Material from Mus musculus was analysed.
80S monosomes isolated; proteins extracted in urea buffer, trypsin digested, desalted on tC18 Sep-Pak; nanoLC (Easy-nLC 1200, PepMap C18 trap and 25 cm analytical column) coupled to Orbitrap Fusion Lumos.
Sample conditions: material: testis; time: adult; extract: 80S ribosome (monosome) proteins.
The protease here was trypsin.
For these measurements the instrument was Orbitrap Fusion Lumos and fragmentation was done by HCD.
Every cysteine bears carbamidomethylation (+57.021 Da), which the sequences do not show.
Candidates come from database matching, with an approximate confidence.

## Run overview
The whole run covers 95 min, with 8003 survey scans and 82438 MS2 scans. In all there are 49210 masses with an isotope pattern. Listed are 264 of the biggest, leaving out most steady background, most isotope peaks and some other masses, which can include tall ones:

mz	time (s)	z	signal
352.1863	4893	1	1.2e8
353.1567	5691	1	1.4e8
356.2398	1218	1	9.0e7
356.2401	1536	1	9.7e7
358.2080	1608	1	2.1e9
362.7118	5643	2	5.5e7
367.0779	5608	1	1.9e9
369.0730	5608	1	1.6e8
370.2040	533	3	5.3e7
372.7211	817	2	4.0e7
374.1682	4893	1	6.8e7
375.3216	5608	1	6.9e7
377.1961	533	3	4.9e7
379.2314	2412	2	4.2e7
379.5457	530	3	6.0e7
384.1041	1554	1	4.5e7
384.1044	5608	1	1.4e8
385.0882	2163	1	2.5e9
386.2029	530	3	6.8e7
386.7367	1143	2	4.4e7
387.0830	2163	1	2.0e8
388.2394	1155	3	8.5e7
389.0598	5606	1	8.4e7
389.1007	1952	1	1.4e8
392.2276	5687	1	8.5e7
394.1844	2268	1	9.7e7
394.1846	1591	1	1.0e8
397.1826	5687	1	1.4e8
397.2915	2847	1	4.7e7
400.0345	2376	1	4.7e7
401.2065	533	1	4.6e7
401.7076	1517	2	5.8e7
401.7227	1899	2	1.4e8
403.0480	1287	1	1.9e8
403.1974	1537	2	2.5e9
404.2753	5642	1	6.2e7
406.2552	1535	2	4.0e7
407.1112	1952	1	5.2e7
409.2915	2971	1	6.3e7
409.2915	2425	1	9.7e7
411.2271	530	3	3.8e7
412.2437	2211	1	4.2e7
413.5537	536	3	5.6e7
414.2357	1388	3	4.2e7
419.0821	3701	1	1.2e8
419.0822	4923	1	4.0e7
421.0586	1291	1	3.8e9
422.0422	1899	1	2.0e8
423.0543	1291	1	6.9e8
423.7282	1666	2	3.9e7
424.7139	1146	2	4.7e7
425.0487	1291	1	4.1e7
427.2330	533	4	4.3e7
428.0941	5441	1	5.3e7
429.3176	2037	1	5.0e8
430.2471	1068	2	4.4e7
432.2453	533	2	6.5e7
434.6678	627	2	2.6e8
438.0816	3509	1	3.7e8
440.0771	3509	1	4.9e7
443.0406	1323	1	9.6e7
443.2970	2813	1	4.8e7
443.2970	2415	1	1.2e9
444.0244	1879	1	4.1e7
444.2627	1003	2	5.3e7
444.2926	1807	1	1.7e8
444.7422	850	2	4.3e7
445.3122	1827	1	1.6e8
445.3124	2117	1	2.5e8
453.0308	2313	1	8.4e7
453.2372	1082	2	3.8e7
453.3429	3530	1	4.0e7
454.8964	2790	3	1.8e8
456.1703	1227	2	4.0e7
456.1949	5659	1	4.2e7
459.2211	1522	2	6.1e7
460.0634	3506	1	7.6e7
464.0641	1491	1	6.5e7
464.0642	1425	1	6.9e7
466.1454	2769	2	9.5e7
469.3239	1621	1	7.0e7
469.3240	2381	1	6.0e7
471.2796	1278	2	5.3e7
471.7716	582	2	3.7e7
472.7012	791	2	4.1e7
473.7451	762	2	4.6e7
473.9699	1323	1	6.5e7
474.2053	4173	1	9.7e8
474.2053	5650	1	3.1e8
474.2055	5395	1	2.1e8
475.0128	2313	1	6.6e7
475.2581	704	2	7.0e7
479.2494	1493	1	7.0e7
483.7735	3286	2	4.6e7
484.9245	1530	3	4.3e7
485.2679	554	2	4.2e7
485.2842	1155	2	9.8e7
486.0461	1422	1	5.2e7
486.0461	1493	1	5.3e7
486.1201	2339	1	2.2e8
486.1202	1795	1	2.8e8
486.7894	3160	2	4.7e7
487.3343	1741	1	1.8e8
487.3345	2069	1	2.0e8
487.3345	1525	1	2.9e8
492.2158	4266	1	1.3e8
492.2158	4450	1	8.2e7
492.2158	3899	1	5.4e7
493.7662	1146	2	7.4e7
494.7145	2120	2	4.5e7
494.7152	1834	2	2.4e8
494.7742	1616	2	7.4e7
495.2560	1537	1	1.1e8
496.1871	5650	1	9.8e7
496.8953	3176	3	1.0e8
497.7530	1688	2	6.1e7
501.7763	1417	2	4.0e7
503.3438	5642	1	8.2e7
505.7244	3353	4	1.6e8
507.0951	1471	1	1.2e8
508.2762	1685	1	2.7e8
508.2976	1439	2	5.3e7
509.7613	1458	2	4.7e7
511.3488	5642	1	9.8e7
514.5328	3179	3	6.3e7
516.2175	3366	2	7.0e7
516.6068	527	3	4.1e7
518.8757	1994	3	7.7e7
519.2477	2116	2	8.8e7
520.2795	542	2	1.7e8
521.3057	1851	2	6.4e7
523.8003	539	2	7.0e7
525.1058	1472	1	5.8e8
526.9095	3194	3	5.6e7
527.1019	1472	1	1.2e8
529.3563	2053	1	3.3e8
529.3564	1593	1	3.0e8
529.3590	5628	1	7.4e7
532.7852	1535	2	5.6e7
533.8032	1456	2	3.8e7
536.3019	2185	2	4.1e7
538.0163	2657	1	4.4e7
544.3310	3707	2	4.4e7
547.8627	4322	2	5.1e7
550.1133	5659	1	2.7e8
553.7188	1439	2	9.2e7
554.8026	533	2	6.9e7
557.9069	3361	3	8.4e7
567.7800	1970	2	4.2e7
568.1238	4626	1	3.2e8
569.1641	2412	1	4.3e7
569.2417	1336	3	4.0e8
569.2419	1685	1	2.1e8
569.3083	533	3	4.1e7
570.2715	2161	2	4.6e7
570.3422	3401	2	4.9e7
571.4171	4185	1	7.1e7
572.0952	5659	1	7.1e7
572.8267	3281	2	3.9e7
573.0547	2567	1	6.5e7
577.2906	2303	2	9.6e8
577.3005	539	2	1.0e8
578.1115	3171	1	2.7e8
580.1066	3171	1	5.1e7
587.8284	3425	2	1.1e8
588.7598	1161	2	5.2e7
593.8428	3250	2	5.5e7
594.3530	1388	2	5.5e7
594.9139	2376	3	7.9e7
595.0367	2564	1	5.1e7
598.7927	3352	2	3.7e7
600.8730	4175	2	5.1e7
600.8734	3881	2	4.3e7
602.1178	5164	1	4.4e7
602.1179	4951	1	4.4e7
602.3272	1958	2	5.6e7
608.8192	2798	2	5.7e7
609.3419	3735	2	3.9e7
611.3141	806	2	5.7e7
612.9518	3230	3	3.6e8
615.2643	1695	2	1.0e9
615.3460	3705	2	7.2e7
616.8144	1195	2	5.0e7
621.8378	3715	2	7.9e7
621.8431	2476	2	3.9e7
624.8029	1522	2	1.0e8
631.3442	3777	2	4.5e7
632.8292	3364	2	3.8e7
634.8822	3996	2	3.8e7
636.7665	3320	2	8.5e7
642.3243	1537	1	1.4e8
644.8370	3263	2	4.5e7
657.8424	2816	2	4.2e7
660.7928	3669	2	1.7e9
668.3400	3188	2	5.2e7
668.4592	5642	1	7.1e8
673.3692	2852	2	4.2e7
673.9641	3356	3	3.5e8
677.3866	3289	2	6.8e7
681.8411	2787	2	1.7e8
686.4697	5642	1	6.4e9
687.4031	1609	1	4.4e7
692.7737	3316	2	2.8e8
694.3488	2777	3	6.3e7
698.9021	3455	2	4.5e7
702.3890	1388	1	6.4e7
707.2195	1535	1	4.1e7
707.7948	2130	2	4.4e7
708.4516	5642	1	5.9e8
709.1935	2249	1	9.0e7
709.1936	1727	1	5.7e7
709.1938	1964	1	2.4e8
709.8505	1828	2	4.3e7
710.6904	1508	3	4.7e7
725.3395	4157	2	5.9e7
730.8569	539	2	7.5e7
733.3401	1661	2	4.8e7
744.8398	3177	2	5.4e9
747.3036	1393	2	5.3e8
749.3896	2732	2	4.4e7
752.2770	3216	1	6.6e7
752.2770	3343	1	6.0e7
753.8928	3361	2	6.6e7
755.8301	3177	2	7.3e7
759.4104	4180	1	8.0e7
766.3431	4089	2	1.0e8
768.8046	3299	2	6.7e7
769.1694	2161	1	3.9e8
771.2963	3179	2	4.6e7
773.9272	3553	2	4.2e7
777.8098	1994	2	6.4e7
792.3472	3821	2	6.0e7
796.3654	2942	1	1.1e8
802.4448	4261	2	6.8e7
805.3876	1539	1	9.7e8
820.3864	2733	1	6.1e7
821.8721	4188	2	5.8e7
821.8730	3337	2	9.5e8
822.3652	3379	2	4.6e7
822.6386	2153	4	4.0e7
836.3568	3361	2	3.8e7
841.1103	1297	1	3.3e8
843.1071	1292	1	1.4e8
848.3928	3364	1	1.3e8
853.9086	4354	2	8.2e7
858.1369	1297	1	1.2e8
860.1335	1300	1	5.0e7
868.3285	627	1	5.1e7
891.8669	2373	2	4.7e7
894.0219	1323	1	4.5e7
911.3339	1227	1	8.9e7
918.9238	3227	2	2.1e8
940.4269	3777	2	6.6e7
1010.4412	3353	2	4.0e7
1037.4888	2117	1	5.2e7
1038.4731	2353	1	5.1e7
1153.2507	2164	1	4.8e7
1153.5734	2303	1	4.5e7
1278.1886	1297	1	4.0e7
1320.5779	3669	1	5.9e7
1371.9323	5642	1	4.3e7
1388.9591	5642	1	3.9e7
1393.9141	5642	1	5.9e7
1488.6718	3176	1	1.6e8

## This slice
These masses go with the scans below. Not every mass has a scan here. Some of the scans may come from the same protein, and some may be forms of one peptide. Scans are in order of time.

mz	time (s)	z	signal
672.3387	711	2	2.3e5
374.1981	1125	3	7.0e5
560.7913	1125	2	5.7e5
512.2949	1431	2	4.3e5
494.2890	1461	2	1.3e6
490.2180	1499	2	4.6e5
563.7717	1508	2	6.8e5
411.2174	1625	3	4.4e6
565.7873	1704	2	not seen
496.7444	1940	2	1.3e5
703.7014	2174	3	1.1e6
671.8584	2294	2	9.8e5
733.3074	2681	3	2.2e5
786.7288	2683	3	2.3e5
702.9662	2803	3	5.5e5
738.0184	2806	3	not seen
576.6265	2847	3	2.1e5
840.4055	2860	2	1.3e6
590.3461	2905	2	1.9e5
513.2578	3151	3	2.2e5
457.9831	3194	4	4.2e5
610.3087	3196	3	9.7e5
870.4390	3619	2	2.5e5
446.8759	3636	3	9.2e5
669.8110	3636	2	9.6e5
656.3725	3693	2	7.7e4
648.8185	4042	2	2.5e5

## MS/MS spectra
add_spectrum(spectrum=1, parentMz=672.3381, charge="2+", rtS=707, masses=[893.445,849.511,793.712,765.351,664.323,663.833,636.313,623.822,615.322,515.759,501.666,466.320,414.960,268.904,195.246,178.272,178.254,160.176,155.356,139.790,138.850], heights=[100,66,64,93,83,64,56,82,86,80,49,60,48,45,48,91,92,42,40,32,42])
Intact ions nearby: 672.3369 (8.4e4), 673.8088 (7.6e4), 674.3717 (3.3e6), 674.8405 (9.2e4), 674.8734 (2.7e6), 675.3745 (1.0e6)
Top candidate: ALEHKEEAFNR
Estimated confidence: probable
Explained peaks: 636.313 -> y(5)+ | 765.351 -> y(6)+ | 893.445 -> y(7)+ | 515.759 -> y(8)++ | 663.833 -> parent-NH3++

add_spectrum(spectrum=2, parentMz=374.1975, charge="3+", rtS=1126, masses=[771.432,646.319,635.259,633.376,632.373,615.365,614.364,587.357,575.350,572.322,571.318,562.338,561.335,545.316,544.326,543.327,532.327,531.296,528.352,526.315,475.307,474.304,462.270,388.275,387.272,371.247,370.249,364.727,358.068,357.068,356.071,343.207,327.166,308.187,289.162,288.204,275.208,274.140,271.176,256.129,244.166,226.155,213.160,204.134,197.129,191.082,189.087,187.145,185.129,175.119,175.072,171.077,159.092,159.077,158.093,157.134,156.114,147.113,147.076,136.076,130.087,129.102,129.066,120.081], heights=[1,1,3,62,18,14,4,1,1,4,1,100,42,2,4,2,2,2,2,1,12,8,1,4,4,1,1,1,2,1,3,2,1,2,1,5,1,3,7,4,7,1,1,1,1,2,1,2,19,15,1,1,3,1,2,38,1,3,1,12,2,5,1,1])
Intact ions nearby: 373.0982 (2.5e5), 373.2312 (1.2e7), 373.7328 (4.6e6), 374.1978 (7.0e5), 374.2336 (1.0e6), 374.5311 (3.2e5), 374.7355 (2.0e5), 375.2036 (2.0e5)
Top candidate: YWDQGPVKK
Estimated confidence: probable
Explained peaks: 147.113 -> y(1)+ | 275.208 -> y(2)+ | 528.352 -> y(5)+ | 771.432 -> y(7)+ | 129.102 -> y(1)-H2O+ | 130.087 -> y(1)-NH3+ | 136.076 -> imm(Y) | 159.092 -> imm(W)

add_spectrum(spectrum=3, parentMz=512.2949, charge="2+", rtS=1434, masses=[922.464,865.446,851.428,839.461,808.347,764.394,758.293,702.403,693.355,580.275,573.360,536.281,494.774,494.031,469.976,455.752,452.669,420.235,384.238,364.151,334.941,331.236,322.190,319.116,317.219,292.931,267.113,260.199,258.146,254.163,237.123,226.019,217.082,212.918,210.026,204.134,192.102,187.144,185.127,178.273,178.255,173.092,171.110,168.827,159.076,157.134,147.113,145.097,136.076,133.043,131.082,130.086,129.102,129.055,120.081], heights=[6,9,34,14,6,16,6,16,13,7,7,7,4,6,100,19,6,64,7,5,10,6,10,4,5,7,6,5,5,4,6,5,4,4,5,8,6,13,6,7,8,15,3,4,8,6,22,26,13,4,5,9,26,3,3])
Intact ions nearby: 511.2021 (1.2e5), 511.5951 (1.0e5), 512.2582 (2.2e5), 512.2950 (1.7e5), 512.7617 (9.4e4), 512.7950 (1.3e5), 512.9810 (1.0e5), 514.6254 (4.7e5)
Top candidate: LAHEIEALK
Estimated confidence: secure
Explained peaks: 147.113 -> y(1)+ | 260.199 -> y(2)+ | 331.236 -> y(3)+ | 573.360 -> y(5)+ | 702.403 -> y(6)+ | 839.461 -> y(7)+ | 420.235 -> y(7)++ | 455.752 -> y(8)++ | 185.127 -> b(2)+ | 322.190 -> b(3)+ | 693.355 -> b(6)+ | 764.394 -> b(7)+ | 129.102 -> y(1)-H2O+ | 130.086 -> y(1)-NH3+ | 157.134 -> a(2)+

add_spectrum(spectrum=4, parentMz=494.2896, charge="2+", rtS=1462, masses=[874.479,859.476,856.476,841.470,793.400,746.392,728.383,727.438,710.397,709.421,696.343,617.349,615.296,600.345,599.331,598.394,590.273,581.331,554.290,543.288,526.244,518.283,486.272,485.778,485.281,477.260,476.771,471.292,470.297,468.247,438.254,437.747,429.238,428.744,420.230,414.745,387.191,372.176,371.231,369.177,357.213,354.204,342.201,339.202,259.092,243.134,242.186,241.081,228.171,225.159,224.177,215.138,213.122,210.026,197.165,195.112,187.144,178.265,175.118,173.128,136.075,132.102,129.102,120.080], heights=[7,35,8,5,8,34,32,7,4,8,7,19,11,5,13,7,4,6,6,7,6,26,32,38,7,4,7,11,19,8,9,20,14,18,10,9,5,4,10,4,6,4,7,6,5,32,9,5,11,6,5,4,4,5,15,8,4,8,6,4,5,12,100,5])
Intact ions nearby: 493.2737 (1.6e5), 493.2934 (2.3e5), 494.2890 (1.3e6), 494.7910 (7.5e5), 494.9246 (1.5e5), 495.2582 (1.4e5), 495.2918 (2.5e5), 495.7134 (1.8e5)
Top candidate: KLEVKEEL
Estimated confidence: secure
Explained peaks: 132.102 -> y(1)+ | 518.283 -> y(4)+ | 617.349 -> y(5)+ | 746.392 -> y(6)+ | 859.476 -> y(7)+ | 242.186 -> b(2)+ | 371.231 -> b(3)+ | 470.297 -> b(4)+ | 598.394 -> b(5)+ | 727.438 -> b(6)+ | 856.476 -> b(7)+ | 428.744 -> b(7)++ | 243.134 -> y(2)-H2O+ | 372.176 -> y(3)-H2O+ | 728.383 -> y(6)-H2O+ | 841.470 -> y(7)-H2O+ | 224.177 -> b(2)-H2O+ | 225.159 -> b(2)-NH3+ | 354.204 -> b(3)-NH3+ | 709.421 -> b(6)-H2O+ | 420.230 -> b(7)-NH3++ | 485.281 -> parent-H2O++ | 485.778 -> parent-NH3++ | 228.171 -> VK internal | 241.081 -> EE-H2O internal | 259.092 -> EE internal | 339.202 -> EVK-H2O internal | 342.201 -> LEV internal | 357.213 -> EVK internal

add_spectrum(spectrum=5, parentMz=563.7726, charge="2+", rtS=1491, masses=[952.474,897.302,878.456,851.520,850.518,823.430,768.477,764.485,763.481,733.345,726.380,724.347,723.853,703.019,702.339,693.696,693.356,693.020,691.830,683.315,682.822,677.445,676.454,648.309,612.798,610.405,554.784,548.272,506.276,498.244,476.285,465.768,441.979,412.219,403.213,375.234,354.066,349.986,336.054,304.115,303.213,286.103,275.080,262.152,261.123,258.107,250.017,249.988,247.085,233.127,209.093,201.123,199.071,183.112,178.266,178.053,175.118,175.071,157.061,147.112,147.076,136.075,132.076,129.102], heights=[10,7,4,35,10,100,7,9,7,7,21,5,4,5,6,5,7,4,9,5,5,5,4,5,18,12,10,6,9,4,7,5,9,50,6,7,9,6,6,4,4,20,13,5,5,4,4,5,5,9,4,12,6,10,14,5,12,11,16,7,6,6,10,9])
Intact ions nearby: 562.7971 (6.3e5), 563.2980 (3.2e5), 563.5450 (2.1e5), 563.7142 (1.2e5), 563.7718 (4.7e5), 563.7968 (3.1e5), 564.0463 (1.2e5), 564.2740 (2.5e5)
Top candidate: SSEPYSTISR
Estimated confidence: secure
Explained peaks: 175.118 -> y(1)+ | 262.152 -> y(2)+ | 375.234 -> y(3)+ | 476.285 -> y(4)+ | 726.380 -> y(6)+ | 823.430 -> y(7)+ | 412.219 -> y(7)++ | 952.474 -> y(8)+ | 175.071 -> b(2)+ | 304.115 -> b(3)+ | 403.213 -> y(7)-H2O++ | 157.061 -> b(2)-H2O+ | 286.103 -> b(3)-H2O+ | 147.076 -> a(2)+ | 183.112 -> IS-H2O internal | 201.123 -> IS internal | 233.127 -> PY-CO internal | 261.123 -> PY internal | 136.075 -> imm(Y)

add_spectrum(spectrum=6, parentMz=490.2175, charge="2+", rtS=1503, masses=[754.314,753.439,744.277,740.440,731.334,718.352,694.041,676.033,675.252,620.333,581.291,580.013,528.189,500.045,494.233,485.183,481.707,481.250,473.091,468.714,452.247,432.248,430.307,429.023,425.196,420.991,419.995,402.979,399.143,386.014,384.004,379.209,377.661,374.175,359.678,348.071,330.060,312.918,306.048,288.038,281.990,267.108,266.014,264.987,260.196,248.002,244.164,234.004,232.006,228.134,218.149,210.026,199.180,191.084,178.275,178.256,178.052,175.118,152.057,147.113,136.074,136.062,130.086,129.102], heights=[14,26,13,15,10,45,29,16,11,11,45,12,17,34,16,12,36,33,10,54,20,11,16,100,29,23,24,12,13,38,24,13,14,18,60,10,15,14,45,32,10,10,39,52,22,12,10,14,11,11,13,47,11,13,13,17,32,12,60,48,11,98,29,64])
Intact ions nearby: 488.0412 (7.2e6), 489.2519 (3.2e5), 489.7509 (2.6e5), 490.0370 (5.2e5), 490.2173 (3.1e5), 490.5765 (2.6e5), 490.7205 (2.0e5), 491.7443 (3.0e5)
Top candidate: [+43.0058]-SMHEFSAK
Estimated confidence: favoured
Explained peaks: 147.113 -> y(1)+ | 218.149 -> y(2)+ | 452.247 -> y(4)+ | 581.291 -> y(5)+ | 718.352 -> y(6)+ | 359.678 -> y(6)++ | 425.196 -> y(7)++ | 399.143 -> b(3)+ | 528.189 -> b(4)+ | 675.252 -> b(5)+ | 129.102 -> y(1)-H2O+ | 130.086 -> y(1)-NH3+ | 744.277 -> b(6)-H2O+ | 481.707 -> parent-NH3++

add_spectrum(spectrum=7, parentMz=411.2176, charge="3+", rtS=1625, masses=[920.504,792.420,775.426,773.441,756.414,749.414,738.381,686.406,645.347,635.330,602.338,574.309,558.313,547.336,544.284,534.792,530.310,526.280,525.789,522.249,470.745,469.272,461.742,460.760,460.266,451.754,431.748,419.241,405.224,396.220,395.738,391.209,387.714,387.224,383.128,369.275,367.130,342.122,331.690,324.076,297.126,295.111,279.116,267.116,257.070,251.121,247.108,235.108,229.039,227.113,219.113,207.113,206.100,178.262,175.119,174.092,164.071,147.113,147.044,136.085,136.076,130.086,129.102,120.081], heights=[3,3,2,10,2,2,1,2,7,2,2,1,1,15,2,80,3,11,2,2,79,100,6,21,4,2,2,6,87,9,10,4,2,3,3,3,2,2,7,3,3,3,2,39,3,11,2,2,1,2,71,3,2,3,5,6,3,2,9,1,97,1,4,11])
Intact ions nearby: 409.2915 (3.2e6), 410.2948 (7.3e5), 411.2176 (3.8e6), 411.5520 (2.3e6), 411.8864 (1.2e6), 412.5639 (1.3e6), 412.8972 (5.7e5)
Top candidate: YMFSRPFRK
Estimated confidence: secure
Explained peaks: 147.113 -> y(1)+ | 547.336 -> y(4)+ | 395.738 -> y(6)++ | 469.272 -> y(7)++ | 534.792 -> y(8)++ | 295.111 -> b(2)+ | 129.102 -> y(1)-H2O+ | 130.086 -> y(1)-NH3+ | 530.310 -> y(4)-NH3+ | 686.406 -> y(5)-NH3+ | 773.441 -> y(6)-NH3+ | 387.224 -> y(6)-NH3++ | 920.504 -> y(7)-NH3+ | 460.266 -> y(7)-H2O++ | 460.760 -> y(7)-NH3++ | 525.789 -> y(8)-H2O++ | 526.280 -> y(8)-NH3++ | 267.116 -> a(2)+ | 207.113 -> FS-CO internal | 235.108 -> FS internal | 251.121 -> MF-CO internal | 279.116 -> MF internal | 391.209 -> FSR internal | 522.249 -> MFSR internal | 120.081 -> imm(F) | 136.076 -> imm(Y)

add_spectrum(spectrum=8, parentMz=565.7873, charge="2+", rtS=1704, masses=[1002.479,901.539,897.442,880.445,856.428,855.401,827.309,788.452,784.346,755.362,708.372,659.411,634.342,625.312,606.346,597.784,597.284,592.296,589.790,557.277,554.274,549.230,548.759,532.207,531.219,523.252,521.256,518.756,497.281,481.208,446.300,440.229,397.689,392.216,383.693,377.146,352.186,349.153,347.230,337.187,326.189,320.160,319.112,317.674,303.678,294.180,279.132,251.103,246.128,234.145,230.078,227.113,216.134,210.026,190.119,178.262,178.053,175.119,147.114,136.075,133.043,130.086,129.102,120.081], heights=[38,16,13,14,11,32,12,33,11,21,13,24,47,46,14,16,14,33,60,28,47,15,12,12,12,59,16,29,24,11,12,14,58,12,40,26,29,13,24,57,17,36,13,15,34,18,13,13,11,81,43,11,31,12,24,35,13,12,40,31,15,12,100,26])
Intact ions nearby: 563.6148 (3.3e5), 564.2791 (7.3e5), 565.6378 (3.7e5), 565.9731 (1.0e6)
Top candidate: KFCNSFLSK
Estimated confidence: secure
Explained peaks: 147.114 -> y(1)+ | 234.145 -> y(2)+ | 347.230 -> y(3)+ | 855.401 -> y(7)+ | 1002.479 -> y(8)+ | 784.346 -> b(6)+ | 897.442 -> b(7)+ | 129.102 -> y(1)-H2O+ | 130.086 -> y(1)-NH3+ | 216.134 -> y(2)-H2O+ | 557.277 -> parent-NH3++ | 349.153 -> NSF internal | 120.081 -> imm(F) | 133.043 -> imm(C(cam))

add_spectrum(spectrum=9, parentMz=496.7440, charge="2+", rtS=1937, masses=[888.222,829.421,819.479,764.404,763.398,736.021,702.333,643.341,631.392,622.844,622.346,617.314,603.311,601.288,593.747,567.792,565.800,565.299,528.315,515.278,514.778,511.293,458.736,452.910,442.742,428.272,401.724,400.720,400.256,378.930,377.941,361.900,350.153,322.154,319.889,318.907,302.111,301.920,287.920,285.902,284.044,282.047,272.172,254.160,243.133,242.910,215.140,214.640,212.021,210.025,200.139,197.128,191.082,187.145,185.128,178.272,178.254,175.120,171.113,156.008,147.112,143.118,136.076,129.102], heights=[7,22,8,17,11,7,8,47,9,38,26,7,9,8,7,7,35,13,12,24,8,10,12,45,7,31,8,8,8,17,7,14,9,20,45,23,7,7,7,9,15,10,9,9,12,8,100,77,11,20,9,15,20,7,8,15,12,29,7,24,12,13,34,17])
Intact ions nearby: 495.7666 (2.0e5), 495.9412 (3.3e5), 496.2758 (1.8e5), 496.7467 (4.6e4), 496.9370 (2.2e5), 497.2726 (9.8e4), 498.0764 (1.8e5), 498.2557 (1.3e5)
Compared with scan 2, this peptide measures about 128.10 Da lighter. The peaks in common include that scan's y(1)+. Shifted by that mass: scan 2's y(5)+ to 400.256 (y(4)+ here), y(7)+ to 643.341 (y(6)+ here).
Top candidate: YWDQGPVK
Estimated confidence: secure
Explained peaks: 147.112 -> y(1)+ | 400.256 -> y(4)+ | 528.315 -> y(5)+ | 643.341 -> y(6)+ | 829.421 -> y(7)+ | 350.153 -> b(2)+ | 129.102 -> y(1)-H2O+ | 322.154 -> a(2)+ | 136.076 -> imm(Y)

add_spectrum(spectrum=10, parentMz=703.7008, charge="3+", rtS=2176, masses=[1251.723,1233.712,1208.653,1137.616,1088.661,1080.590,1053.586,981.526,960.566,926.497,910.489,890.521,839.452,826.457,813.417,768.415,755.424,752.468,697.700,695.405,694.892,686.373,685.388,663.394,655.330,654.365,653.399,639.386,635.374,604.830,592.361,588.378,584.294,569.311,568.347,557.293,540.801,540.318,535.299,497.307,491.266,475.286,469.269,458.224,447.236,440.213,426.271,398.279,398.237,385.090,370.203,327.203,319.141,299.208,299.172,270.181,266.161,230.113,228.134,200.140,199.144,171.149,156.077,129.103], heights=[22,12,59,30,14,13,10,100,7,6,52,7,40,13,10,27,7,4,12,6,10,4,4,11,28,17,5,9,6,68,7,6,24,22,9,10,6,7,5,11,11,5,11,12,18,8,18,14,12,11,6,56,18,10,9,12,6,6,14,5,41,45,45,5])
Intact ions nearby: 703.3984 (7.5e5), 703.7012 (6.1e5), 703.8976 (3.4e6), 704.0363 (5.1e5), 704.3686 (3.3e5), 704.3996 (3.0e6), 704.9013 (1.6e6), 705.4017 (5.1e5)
Top candidate: QELINDSTNKDHLNQVIK
Estimated confidence: uncertain
Explained peaks: 1208.653 -> y(10)+ | 604.830 -> y(10)++ | 813.417 -> y(14)++ | 926.497 -> y(16)++ | 129.103 -> y(1)-H2O+ | 230.113 -> a(2)+ | 697.700 -> parent-H2O+++

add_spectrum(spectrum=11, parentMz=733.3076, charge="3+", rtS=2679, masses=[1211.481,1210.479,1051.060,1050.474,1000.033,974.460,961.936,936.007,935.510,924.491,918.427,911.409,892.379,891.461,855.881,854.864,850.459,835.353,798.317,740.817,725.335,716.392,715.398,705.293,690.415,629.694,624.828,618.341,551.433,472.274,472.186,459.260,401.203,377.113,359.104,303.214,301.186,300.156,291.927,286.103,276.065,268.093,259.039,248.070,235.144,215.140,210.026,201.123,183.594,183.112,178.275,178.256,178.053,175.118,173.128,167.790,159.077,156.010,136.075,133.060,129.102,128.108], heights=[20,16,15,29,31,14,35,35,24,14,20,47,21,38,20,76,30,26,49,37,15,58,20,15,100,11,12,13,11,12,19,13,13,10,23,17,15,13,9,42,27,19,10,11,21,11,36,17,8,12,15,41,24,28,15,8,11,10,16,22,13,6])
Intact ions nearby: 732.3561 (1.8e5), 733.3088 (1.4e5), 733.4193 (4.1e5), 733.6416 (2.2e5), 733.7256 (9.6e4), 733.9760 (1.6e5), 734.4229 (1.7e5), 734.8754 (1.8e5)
Top candidate: DCTLIDAAQCGTGPCCDKR
Estimated confidence: secure
Explained peaks: 175.118 -> y(1)+ | 303.214 -> y(2)+ | 835.353 -> y(6)+ | 892.379 -> y(7)+ | 1210.479 -> y(10)+ | 705.293 -> y(12)++ | 740.817 -> y(13)++ | 798.317 -> y(14)++ | 854.864 -> y(15)++ | 911.409 -> y(16)++ | 961.936 -> y(17)++ | 276.065 -> b(2)+ | 377.113 -> b(3)+ | 359.104 -> b(3)-H2O+ | 472.186 -> b(4)-H2O+ | 248.070 -> a(2)+ | 300.156 -> IDA internal | 1211.481 -> y(10)+ isotope

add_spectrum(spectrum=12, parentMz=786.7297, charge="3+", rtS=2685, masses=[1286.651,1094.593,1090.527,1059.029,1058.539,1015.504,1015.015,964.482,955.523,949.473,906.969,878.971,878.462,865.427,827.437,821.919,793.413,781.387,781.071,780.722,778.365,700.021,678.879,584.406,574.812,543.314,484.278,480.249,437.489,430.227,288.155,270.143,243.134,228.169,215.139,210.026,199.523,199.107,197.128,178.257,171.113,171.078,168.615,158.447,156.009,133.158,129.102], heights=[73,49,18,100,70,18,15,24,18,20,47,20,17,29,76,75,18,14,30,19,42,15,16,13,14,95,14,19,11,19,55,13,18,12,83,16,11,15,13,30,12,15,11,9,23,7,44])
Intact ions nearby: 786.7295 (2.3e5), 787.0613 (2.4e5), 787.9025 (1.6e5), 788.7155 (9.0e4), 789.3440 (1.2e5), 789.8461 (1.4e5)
Top candidate: EISTDGLGGGDCLKKPGGAGEARL
Estimated confidence: probable
Explained peaks: 827.437 -> y(9)+ | 955.523 -> y(10)+ | 678.879 -> y(13)++ | 793.413 -> y(16)++ | 821.919 -> y(17)++ | 878.462 -> y(18)++ | 906.969 -> y(19)++ | 964.482 -> y(20)++ | 1015.015 -> y(21)++ | 1058.539 -> y(22)++ | 243.134 -> b(2)+ | 215.139 -> a(2)+ | 780.722 -> parent-H2O+++ | 878.971 -> y(18)++ isotope
Further peaks fit a co-eluting peptide: GGKPEPPAMPQPVPTA (2+, m/z 787.40): 288.155 -> y(3)+ | 484.278 -> y(5)+ | 865.427 -> b(9)+ | 1286.651 -> b(13)+

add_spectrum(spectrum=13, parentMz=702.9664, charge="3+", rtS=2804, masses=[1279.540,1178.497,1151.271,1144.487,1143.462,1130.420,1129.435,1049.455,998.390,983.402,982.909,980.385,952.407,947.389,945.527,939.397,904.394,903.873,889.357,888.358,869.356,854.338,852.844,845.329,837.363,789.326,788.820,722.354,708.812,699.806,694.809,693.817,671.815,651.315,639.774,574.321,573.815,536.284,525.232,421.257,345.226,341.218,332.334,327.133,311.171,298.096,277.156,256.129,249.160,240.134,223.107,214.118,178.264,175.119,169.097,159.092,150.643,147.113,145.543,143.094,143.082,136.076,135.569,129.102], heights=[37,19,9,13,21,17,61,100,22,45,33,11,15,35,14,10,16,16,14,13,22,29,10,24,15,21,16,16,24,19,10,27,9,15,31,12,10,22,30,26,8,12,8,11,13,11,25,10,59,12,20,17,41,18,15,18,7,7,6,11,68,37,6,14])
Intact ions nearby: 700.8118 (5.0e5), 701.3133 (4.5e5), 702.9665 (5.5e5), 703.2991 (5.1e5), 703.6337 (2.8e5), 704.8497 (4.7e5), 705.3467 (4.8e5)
Top candidate: AAASVMCHTEPDDADDFVR
Estimated confidence: secure
Explained peaks: 175.119 -> y(1)+ | 421.257 -> y(3)+ | 536.284 -> y(4)+ | 651.315 -> y(5)+ | 722.354 -> y(6)+ | 837.363 -> y(7)+ | 952.407 -> y(8)+ | 1049.455 -> y(9)+ | 525.232 -> y(9)++ | 1178.497 -> y(10)+ | 1279.540 -> y(11)+ | 708.812 -> y(12)++ | 788.820 -> y(13)++ | 854.338 -> y(14)++ | 903.873 -> y(15)++ | 947.389 -> y(16)++ | 982.909 -> y(17)++ | 143.082 -> b(2)+ | 214.118 -> b(3)+ | 699.806 -> y(12)-H2O++ | 845.329 -> y(14)-H2O++ | 298.096 -> CH internal | 789.326 -> y(13)++ isotope | 983.402 -> y(17)++ isotope

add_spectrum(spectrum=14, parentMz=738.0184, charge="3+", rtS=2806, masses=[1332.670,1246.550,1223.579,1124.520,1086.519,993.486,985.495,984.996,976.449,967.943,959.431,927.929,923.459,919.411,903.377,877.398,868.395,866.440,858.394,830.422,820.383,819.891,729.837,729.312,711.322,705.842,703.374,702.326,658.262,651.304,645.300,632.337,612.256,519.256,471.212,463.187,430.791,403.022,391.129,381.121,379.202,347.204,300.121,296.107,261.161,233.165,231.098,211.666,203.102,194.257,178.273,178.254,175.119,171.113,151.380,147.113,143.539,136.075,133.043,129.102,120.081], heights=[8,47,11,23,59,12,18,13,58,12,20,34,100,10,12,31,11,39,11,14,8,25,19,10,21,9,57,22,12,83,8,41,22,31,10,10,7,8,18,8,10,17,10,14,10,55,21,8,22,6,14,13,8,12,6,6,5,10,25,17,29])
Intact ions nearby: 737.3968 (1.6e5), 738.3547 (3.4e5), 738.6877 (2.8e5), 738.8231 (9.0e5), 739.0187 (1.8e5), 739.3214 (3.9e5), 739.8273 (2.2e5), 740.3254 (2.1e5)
Top candidate: LFPTDSQEAVMYKGEHTMK
Estimated confidence: secure
Explained peaks: 147.113 -> y(1)+ | 379.202 -> y(3)+ | 645.300 -> y(5)+ | 702.326 -> y(6)+ | 830.422 -> y(7)+ | 993.486 -> y(8)+ | 1124.520 -> y(9)+ | 1223.579 -> y(10)+ | 819.891 -> y(14)++ | 877.398 -> y(15)++ | 927.929 -> y(16)++ | 976.449 -> y(17)++ | 651.304 -> y(17)+++ | 261.161 -> b(2)+ | 967.943 -> b(17)++ | 129.102 -> y(1)-H2O+ | 868.395 -> y(15)-H2O++ | 919.411 -> y(16)-NH3++ | 959.431 -> b(17)-NH3++ | 233.165 -> a(2)+ | 120.081 -> imm(F) | 136.075 -> imm(Y)
Further peaks fit a co-eluting peptide: TECYGYALGDATR (2+, m/z 738.82): 175.119 -> y(1)+ | 231.098 -> b(2)+ | 347.204 -> y(3)+ | 391.129 -> b(3)+ | 519.256 -> y(5)+ | 632.337 -> y(6)+ | 703.374 -> y(7)+ | 866.440 -> y(8)+ | 923.459 -> y(9)+ | 1086.519 -> y(10)+ | 1246.550 -> y(11)+

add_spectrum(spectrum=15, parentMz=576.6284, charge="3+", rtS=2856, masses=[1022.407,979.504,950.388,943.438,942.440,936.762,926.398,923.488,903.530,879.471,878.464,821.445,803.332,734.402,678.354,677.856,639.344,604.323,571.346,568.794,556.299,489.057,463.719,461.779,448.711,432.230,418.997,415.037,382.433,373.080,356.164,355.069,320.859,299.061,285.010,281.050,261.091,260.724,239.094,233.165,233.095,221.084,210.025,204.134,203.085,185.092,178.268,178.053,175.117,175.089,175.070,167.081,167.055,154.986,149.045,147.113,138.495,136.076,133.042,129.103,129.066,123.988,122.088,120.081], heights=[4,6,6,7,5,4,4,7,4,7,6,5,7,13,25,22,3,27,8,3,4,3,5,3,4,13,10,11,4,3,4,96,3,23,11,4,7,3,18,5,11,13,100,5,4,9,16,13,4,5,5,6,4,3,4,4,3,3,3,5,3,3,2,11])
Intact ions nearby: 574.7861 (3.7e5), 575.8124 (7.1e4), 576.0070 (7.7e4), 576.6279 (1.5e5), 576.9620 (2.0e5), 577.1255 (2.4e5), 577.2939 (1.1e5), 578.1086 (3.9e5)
Top candidate: EMLFGSLARPGHPMGK
Estimated confidence: probable
Explained peaks: 147.113 -> y(1)+ | 204.134 -> y(2)+ | 432.230 -> y(4)+ | 879.471 -> y(8)+ | 604.323 -> y(12)++ | 677.856 -> y(13)++ | 734.402 -> y(14)++ | 261.091 -> b(2)+ | 129.103 -> y(1)-H2O+ | 356.164 -> b(3)-H2O+ | 233.095 -> a(2)+ | 120.081 -> imm(F) | 678.354 -> y(13)++ isotope

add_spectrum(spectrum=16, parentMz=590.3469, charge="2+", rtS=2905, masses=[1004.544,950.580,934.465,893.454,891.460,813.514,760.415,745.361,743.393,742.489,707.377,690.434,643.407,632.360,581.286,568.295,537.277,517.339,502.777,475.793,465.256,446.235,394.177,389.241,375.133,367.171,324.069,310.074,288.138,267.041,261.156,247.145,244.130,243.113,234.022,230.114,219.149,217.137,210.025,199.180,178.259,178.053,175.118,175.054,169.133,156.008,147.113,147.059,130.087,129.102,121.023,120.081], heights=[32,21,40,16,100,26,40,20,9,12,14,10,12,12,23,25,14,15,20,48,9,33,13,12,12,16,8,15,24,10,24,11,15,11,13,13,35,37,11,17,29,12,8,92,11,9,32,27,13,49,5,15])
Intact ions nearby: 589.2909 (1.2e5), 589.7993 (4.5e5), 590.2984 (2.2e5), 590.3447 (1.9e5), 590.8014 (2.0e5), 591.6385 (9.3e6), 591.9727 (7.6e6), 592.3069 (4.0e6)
Top candidate: TQHAVGIIVNK
Estimated confidence: secure
Explained peaks: 147.113 -> y(1)+ | 261.156 -> y(2)+ | 643.407 -> y(6)+ | 742.489 -> y(7)+ | 813.514 -> y(8)+ | 950.580 -> y(9)+ | 475.793 -> y(9)++ | 230.114 -> b(2)+ | 367.171 -> b(3)+ | 537.277 -> b(5)+ | 707.377 -> b(7)+ | 129.102 -> y(1)-H2O+ | 130.087 -> y(1)-NH3+ | 244.130 -> y(2)-NH3+

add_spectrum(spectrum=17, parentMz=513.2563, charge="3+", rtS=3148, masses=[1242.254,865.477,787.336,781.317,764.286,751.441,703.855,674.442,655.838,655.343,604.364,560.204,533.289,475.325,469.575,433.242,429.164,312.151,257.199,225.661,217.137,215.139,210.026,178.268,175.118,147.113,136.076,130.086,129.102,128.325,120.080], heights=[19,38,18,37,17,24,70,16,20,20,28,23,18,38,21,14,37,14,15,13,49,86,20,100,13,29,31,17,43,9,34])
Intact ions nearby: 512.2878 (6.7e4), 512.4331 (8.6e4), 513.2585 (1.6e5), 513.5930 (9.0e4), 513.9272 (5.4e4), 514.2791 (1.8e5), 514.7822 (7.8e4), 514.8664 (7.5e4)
Top candidate: MPTDDINFESLKK
Estimated confidence: secure
Explained peaks: 147.113 -> y(1)+ | 475.325 -> y(4)+ | 604.364 -> y(5)+ | 751.441 -> y(6)+ | 865.477 -> y(7)+ | 433.242 -> y(7)++ | 655.343 -> y(11)++ | 703.855 -> y(12)++ | 469.575 -> y(12)+++ | 560.204 -> b(5)+ | 787.336 -> b(7)+ | 129.102 -> y(1)-H2O+ | 130.086 -> y(1)-NH3+ | 257.199 -> y(2)-H2O+ | 429.164 -> PTDD internal | 120.080 -> imm(F) | 655.838 -> y(11)++ isotope

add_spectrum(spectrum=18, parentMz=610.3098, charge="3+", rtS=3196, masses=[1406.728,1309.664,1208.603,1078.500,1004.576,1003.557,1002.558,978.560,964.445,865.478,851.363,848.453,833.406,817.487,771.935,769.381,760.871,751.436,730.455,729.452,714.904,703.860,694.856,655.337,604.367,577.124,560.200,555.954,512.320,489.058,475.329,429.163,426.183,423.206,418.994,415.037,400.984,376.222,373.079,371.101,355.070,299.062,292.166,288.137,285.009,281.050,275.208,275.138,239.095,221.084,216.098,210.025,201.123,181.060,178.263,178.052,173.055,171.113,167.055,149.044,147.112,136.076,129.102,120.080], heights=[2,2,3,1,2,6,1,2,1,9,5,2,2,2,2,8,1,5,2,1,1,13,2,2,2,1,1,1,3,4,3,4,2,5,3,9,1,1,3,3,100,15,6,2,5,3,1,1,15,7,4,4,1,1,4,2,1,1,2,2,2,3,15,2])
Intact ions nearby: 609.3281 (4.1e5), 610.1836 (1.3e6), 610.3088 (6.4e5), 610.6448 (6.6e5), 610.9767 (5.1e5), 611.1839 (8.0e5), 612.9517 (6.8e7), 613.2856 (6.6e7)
Against scan 17, the neutral mass is about 291.16 Da heavier. Shared peaks include that scan's y(1)+, y(4)+, y(5)+, y(6)+, y(7)+, y(11)++ and y(12)++. Shifted by that mass: scan 17's b(5)+ to 851.363 (b(7)+ here), b(7)+ to 1078.500 (b(9)+ here).
Top candidate: YKMPTDDINFESLKK
Estimated confidence: secure
Explained peaks: 147.112 -> y(1)+ | 275.208 -> y(2)+ | 475.329 -> y(4)+ | 604.367 -> y(5)+ | 751.436 -> y(6)+ | 376.222 -> y(6)++ | 865.478 -> y(7)+ | 978.560 -> y(8)+ | 1208.603 -> y(10)+ | 1309.664 -> y(11)+ | 655.337 -> y(11)++ | 1406.728 -> y(12)+ | 703.860 -> y(12)++ | 769.381 -> y(13)++ | 555.954 -> y(14)+++ | 292.166 -> b(2)+ | 423.206 -> b(3)+ | 851.363 -> b(7)+ | 426.183 -> b(7)++ | 964.445 -> b(8)+ | 1078.500 -> b(9)+ | 129.102 -> y(1)-H2O+ | 848.453 -> y(7)-NH3+ | 694.856 -> y(12)-H2O++ | 760.871 -> y(13)-NH3++ | 275.138 -> b(2)-NH3+ | 833.406 -> b(14)-NH3++ | 429.163 -> PTDD internal | 120.080 -> imm(F) | 136.076 -> imm(Y)

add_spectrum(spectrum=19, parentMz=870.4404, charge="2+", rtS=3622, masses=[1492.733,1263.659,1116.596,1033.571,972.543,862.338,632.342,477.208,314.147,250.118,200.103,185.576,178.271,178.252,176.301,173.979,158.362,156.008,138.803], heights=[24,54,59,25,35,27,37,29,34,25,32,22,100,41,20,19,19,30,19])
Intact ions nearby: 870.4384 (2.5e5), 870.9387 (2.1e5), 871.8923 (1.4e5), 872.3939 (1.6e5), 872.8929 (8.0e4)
Top candidate: AQNYFGSINISNANVK
Estimated confidence: probable
Explained peaks: 632.342 -> y(6)+ | 972.543 -> y(9)+ | 1116.596 -> y(11)+ | 1263.659 -> y(12)+ | 200.103 -> b(2)+ | 314.147 -> b(3)+ | 477.208 -> b(4)+

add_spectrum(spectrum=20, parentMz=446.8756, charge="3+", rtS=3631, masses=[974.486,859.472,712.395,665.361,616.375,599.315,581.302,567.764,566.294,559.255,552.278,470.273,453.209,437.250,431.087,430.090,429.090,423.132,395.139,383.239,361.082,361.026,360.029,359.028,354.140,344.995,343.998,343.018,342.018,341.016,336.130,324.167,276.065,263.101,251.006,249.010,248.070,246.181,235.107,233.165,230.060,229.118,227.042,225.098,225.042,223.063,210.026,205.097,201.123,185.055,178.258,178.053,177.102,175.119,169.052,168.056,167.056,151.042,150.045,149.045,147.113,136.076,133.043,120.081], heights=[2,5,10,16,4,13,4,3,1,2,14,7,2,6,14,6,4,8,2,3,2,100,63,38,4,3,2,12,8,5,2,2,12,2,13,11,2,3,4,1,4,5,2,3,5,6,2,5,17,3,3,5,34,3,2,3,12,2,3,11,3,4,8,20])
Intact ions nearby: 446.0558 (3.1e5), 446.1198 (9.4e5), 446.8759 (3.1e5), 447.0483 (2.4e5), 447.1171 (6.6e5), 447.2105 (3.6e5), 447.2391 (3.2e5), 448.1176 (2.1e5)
Top candidate: GFCDFLESHVK
Estimated confidence: secure
Explained peaks: 147.113 -> y(1)+ | 246.181 -> y(2)+ | 383.239 -> y(3)+ | 470.273 -> y(4)+ | 599.315 -> y(5)+ | 712.395 -> y(6)+ | 859.472 -> y(7)+ | 974.486 -> y(8)+ | 567.764 -> y(9)++ | 205.097 -> b(2)+ | 581.302 -> y(5)-H2O+ | 559.255 -> y(9)-NH3++ | 177.102 -> a(2)+ | 120.081 -> imm(F) | 133.043 -> imm(C(cam))

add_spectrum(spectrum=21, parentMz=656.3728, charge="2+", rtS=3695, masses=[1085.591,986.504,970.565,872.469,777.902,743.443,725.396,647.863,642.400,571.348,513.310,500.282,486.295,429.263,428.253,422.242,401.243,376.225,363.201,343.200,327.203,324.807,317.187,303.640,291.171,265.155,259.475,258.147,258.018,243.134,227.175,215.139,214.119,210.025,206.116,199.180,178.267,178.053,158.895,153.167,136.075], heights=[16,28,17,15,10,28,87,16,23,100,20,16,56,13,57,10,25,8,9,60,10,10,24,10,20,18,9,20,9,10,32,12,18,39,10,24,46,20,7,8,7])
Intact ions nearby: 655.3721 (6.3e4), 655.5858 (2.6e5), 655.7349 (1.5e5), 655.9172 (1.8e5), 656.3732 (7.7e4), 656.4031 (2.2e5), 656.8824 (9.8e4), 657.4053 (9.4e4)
Top candidate: LLVNFPQPVER
Estimated confidence: secure
Explained peaks: 500.282 -> y(4)+ | 725.396 -> y(6)+ | 363.201 -> y(6)++ | 872.469 -> y(7)+ | 986.504 -> y(8)+ | 227.175 -> b(2)+ | 199.180 -> a(2)+ | 647.863 -> parent-NH3++ | 327.203 -> LVN internal | 422.242 -> PQPV internal

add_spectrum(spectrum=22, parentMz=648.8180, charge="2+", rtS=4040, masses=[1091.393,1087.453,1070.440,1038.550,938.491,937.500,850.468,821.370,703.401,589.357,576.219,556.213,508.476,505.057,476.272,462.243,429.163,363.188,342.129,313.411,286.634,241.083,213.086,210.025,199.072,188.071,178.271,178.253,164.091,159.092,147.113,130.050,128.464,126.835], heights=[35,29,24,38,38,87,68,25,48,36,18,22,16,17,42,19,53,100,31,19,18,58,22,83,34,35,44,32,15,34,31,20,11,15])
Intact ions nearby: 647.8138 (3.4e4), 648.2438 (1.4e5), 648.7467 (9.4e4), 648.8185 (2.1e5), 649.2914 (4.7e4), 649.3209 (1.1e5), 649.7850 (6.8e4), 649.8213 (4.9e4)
Top candidate: [+42.0106]-SETSFNLISEK
Estimated confidence: secure
Explained peaks: 147.113 -> y(1)+ | 363.188 -> y(3)+ | 476.272 -> y(4)+ | 589.357 -> y(5)+ | 703.401 -> y(6)+ | 850.468 -> y(7)+ | 937.500 -> y(8)+ | 1038.550 -> y(9)+ | 130.050 -> b(1)+ | 821.370 -> b(7)+ | 241.083 -> b(2)-H2O+ | 342.129 -> b(3)-H2O+ | 429.163 -> b(4)-H2O+

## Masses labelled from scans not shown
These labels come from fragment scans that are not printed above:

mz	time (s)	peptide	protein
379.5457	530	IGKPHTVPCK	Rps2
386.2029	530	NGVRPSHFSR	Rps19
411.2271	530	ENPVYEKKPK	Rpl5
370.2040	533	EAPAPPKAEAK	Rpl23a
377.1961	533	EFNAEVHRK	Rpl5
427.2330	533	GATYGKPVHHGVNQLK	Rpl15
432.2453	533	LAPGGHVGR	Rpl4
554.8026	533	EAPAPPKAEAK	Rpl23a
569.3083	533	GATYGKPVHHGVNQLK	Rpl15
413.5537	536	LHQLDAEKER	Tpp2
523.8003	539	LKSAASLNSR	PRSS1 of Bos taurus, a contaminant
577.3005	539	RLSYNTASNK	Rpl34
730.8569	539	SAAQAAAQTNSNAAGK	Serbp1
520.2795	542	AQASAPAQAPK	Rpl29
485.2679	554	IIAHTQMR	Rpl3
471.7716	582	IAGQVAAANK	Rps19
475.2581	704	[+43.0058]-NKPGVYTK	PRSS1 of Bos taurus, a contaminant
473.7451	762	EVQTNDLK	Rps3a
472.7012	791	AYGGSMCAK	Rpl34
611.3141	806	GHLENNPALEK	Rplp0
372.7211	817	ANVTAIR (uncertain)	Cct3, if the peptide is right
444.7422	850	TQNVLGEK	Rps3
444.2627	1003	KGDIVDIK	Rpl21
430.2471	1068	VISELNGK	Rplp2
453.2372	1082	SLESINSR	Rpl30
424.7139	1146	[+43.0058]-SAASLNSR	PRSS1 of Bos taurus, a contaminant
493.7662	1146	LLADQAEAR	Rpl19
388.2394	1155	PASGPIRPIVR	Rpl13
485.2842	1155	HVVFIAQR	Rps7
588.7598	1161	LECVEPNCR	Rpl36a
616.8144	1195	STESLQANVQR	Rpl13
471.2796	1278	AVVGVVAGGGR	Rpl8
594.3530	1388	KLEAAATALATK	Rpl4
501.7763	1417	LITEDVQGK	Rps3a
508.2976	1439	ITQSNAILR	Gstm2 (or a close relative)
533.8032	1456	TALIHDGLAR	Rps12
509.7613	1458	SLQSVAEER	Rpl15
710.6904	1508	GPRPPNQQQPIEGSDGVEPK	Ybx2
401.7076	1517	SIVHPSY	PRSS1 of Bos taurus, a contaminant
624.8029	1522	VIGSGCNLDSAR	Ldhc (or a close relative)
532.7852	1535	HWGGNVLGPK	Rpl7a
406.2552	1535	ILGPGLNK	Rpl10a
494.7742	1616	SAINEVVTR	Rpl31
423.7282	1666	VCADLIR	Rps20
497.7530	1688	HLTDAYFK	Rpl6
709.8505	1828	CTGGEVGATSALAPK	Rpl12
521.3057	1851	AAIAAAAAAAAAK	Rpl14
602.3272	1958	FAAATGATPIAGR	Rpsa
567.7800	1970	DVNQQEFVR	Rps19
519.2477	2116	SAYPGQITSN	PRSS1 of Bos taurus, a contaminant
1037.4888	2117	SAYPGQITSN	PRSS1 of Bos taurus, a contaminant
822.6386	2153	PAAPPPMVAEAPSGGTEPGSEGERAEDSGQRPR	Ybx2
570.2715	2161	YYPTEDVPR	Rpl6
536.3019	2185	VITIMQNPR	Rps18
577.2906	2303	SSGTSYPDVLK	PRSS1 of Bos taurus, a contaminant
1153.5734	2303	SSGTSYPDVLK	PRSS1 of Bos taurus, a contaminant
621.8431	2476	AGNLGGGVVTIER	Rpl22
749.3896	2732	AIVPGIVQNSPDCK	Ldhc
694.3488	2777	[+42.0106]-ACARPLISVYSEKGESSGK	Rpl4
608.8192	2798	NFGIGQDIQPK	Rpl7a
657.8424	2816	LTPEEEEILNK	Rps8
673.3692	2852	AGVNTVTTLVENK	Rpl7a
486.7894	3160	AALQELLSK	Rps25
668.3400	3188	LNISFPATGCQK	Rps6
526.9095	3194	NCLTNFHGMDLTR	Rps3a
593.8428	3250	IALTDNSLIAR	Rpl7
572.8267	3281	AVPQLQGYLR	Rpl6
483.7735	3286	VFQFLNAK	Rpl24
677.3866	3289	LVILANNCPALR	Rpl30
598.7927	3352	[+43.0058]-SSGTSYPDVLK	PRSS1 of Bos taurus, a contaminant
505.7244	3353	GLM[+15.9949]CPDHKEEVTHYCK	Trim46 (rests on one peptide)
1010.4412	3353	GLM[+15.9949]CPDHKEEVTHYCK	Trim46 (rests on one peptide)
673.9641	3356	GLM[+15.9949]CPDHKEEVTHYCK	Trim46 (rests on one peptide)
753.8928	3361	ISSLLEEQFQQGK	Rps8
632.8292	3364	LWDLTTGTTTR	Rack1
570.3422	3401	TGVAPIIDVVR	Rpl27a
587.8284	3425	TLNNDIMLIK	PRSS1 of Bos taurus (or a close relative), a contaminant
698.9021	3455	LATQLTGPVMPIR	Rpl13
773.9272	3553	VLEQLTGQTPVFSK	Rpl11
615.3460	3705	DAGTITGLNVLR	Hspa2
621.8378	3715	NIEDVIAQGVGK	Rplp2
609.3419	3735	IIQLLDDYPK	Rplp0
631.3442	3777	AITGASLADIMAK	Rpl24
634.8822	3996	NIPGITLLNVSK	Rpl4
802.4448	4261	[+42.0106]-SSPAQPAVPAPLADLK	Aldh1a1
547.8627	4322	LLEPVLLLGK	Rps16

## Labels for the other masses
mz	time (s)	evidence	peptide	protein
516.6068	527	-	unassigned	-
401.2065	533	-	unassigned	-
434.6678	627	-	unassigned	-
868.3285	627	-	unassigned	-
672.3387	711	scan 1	ALEHKEEAFNR	Adam3
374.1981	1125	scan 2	YWDQGPVKK	Pdilt
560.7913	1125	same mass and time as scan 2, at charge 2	YWDQGPVKK	Pdilt
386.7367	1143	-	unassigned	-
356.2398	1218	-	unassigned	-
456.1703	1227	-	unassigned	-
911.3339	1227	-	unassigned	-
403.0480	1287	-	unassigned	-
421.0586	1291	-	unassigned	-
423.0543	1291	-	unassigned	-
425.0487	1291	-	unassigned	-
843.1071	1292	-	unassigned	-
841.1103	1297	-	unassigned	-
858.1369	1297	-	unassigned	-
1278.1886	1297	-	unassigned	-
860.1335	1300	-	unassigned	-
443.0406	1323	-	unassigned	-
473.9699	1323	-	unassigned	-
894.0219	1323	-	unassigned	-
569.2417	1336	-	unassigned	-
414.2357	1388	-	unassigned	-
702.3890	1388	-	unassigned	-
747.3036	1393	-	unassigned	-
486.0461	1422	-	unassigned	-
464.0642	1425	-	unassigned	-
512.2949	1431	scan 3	LAHEIEALK	Nrdc
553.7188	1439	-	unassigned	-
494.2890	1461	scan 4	KLEVKEEL	Pdilt
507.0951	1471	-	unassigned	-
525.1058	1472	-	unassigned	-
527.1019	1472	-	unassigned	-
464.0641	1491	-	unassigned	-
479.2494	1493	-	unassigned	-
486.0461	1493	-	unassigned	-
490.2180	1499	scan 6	[+43.0058]-SMHEFSAK (uncertain)	Gpx4, if the peptide is right
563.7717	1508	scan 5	SSEPYSTISR	Pdilt
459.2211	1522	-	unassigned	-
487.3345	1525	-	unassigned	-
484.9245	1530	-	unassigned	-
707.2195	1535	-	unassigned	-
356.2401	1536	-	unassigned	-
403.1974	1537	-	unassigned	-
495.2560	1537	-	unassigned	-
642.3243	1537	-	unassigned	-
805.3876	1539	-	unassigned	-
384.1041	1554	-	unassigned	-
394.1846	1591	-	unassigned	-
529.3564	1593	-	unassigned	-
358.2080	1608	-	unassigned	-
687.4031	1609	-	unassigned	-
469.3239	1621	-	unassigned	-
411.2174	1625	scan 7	YMFSRPFRK	Rpl21
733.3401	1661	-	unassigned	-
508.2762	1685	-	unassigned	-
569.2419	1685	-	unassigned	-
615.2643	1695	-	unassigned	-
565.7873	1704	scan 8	KFCNSFLSK	Pdilt
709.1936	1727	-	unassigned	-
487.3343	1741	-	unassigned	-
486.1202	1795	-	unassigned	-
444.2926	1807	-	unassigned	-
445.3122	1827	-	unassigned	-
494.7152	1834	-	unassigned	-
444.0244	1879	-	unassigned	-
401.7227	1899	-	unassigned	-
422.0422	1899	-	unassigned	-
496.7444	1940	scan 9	YWDQGPVK	Pdilt
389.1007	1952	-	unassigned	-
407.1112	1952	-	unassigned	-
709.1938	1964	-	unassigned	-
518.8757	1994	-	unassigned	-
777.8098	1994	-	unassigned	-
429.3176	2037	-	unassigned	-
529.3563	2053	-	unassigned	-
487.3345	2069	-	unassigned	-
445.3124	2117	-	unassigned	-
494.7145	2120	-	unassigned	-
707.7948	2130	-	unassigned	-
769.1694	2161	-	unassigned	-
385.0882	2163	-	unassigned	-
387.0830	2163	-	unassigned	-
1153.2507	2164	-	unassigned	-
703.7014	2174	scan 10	QELINDSTNKDHLNQVIK (uncertain)	Pdilt, if the peptide is right
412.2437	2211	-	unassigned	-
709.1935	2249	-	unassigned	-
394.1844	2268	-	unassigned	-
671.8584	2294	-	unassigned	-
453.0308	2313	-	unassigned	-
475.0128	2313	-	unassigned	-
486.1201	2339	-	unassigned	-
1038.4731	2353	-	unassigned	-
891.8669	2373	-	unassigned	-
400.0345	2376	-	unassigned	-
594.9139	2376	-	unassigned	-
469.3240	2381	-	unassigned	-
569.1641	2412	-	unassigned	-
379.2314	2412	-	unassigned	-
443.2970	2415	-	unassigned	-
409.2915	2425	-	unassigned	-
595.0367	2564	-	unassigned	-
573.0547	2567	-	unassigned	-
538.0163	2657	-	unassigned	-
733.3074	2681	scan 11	DCTLIDAAQCGTGPCCDKR	Adam3
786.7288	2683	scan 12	EISTDGLGGGDCLKKPGGAGEARL	Agpat1
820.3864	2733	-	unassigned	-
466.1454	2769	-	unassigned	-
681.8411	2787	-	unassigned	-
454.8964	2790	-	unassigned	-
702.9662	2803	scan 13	AAASVMCHTEPDDADDFVR	Tex30
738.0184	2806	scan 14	LFPTDSQEAVMYKGEHTMK	Pdilt
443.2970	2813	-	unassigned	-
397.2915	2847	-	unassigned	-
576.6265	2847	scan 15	EMLFGSLARPGHPMGK	Nrdc
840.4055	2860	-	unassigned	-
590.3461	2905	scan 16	TQHAVGIIVNK	Rpl21
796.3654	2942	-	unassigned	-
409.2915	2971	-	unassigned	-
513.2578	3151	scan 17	MPTDDINFESLKK	Pdilt
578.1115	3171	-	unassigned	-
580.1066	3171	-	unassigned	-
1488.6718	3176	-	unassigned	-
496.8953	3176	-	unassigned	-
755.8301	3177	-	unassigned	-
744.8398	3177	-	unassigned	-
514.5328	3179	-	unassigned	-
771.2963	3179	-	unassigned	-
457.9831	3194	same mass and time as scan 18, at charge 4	YKMPTDDINFESLKK	Pdilt
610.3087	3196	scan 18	YKMPTDDINFESLKK	Pdilt
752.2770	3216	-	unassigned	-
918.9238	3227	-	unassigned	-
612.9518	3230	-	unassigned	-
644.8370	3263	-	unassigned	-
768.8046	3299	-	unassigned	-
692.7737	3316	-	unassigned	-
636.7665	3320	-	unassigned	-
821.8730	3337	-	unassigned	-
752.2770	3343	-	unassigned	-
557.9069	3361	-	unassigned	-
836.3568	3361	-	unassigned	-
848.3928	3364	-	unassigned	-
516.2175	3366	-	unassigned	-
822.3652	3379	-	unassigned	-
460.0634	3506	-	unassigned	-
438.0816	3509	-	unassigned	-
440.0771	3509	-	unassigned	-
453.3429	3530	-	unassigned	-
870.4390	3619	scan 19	AQNYFGSINISNANVK	Cst8
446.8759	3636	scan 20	GFCDFLESHVK	Pdilt
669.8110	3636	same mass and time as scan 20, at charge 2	GFCDFLESHVK	Pdilt
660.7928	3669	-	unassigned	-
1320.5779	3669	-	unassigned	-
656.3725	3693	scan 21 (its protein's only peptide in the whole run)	LLVNFPQPVER	Dnaaf6 (rests on one peptide)
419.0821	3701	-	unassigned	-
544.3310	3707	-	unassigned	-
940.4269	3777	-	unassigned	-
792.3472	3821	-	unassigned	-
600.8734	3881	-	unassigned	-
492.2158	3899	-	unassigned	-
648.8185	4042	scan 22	[+42.0106]-SETSFNLISEK	Otub2
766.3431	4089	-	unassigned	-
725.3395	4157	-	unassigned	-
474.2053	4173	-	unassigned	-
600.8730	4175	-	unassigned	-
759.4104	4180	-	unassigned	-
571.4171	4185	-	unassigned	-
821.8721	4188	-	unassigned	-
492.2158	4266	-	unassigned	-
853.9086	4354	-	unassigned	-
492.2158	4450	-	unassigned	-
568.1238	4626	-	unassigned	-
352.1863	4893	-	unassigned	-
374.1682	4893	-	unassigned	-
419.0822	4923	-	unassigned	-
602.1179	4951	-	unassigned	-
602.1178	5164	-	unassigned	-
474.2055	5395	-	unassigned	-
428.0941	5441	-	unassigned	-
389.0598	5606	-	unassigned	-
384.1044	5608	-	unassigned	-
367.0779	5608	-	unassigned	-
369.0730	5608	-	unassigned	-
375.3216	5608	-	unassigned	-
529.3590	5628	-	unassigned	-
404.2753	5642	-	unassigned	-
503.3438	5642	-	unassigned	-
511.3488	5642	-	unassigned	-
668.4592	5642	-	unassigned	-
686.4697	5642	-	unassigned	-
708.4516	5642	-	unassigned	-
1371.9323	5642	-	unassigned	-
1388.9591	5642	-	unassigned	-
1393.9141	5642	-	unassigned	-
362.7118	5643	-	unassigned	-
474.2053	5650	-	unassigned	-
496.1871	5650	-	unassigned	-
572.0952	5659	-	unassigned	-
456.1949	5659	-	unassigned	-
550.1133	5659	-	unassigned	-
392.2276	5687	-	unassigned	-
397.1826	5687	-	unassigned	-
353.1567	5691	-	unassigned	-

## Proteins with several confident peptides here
- Scans 1 and 11: 2 peptides of A disintegrin and metallopeptidase domain 3 (Adam3, F8VQ03). These scans cover residues 427-445 and 725-735 of its 822 residues.
- Scans 2, 4, 5, 8, 9, 14, 17, 18 and 20: 9 peptides of Protein disulfide-isomerase-like protein of the testis (Pdilt, Q9DAN1). These scans cover residues 282-291, 344-366, 380-388, 462-491 and 581-588 of its 588 residues. Scan 10 may belong here too.
- Scans 3 and 15: 2 peptides of Nardilysin (Nrdc, Q8BHG1). These scans cover residues 338-353 and 1064-1072 of its 1161 residues.
- Scans 7 and 16: 2 peptides of Large ribosomal subunit protein eL21 (Rpl21, O09167). These scans cover residues 13-21 and 68-78 of its 160 residues.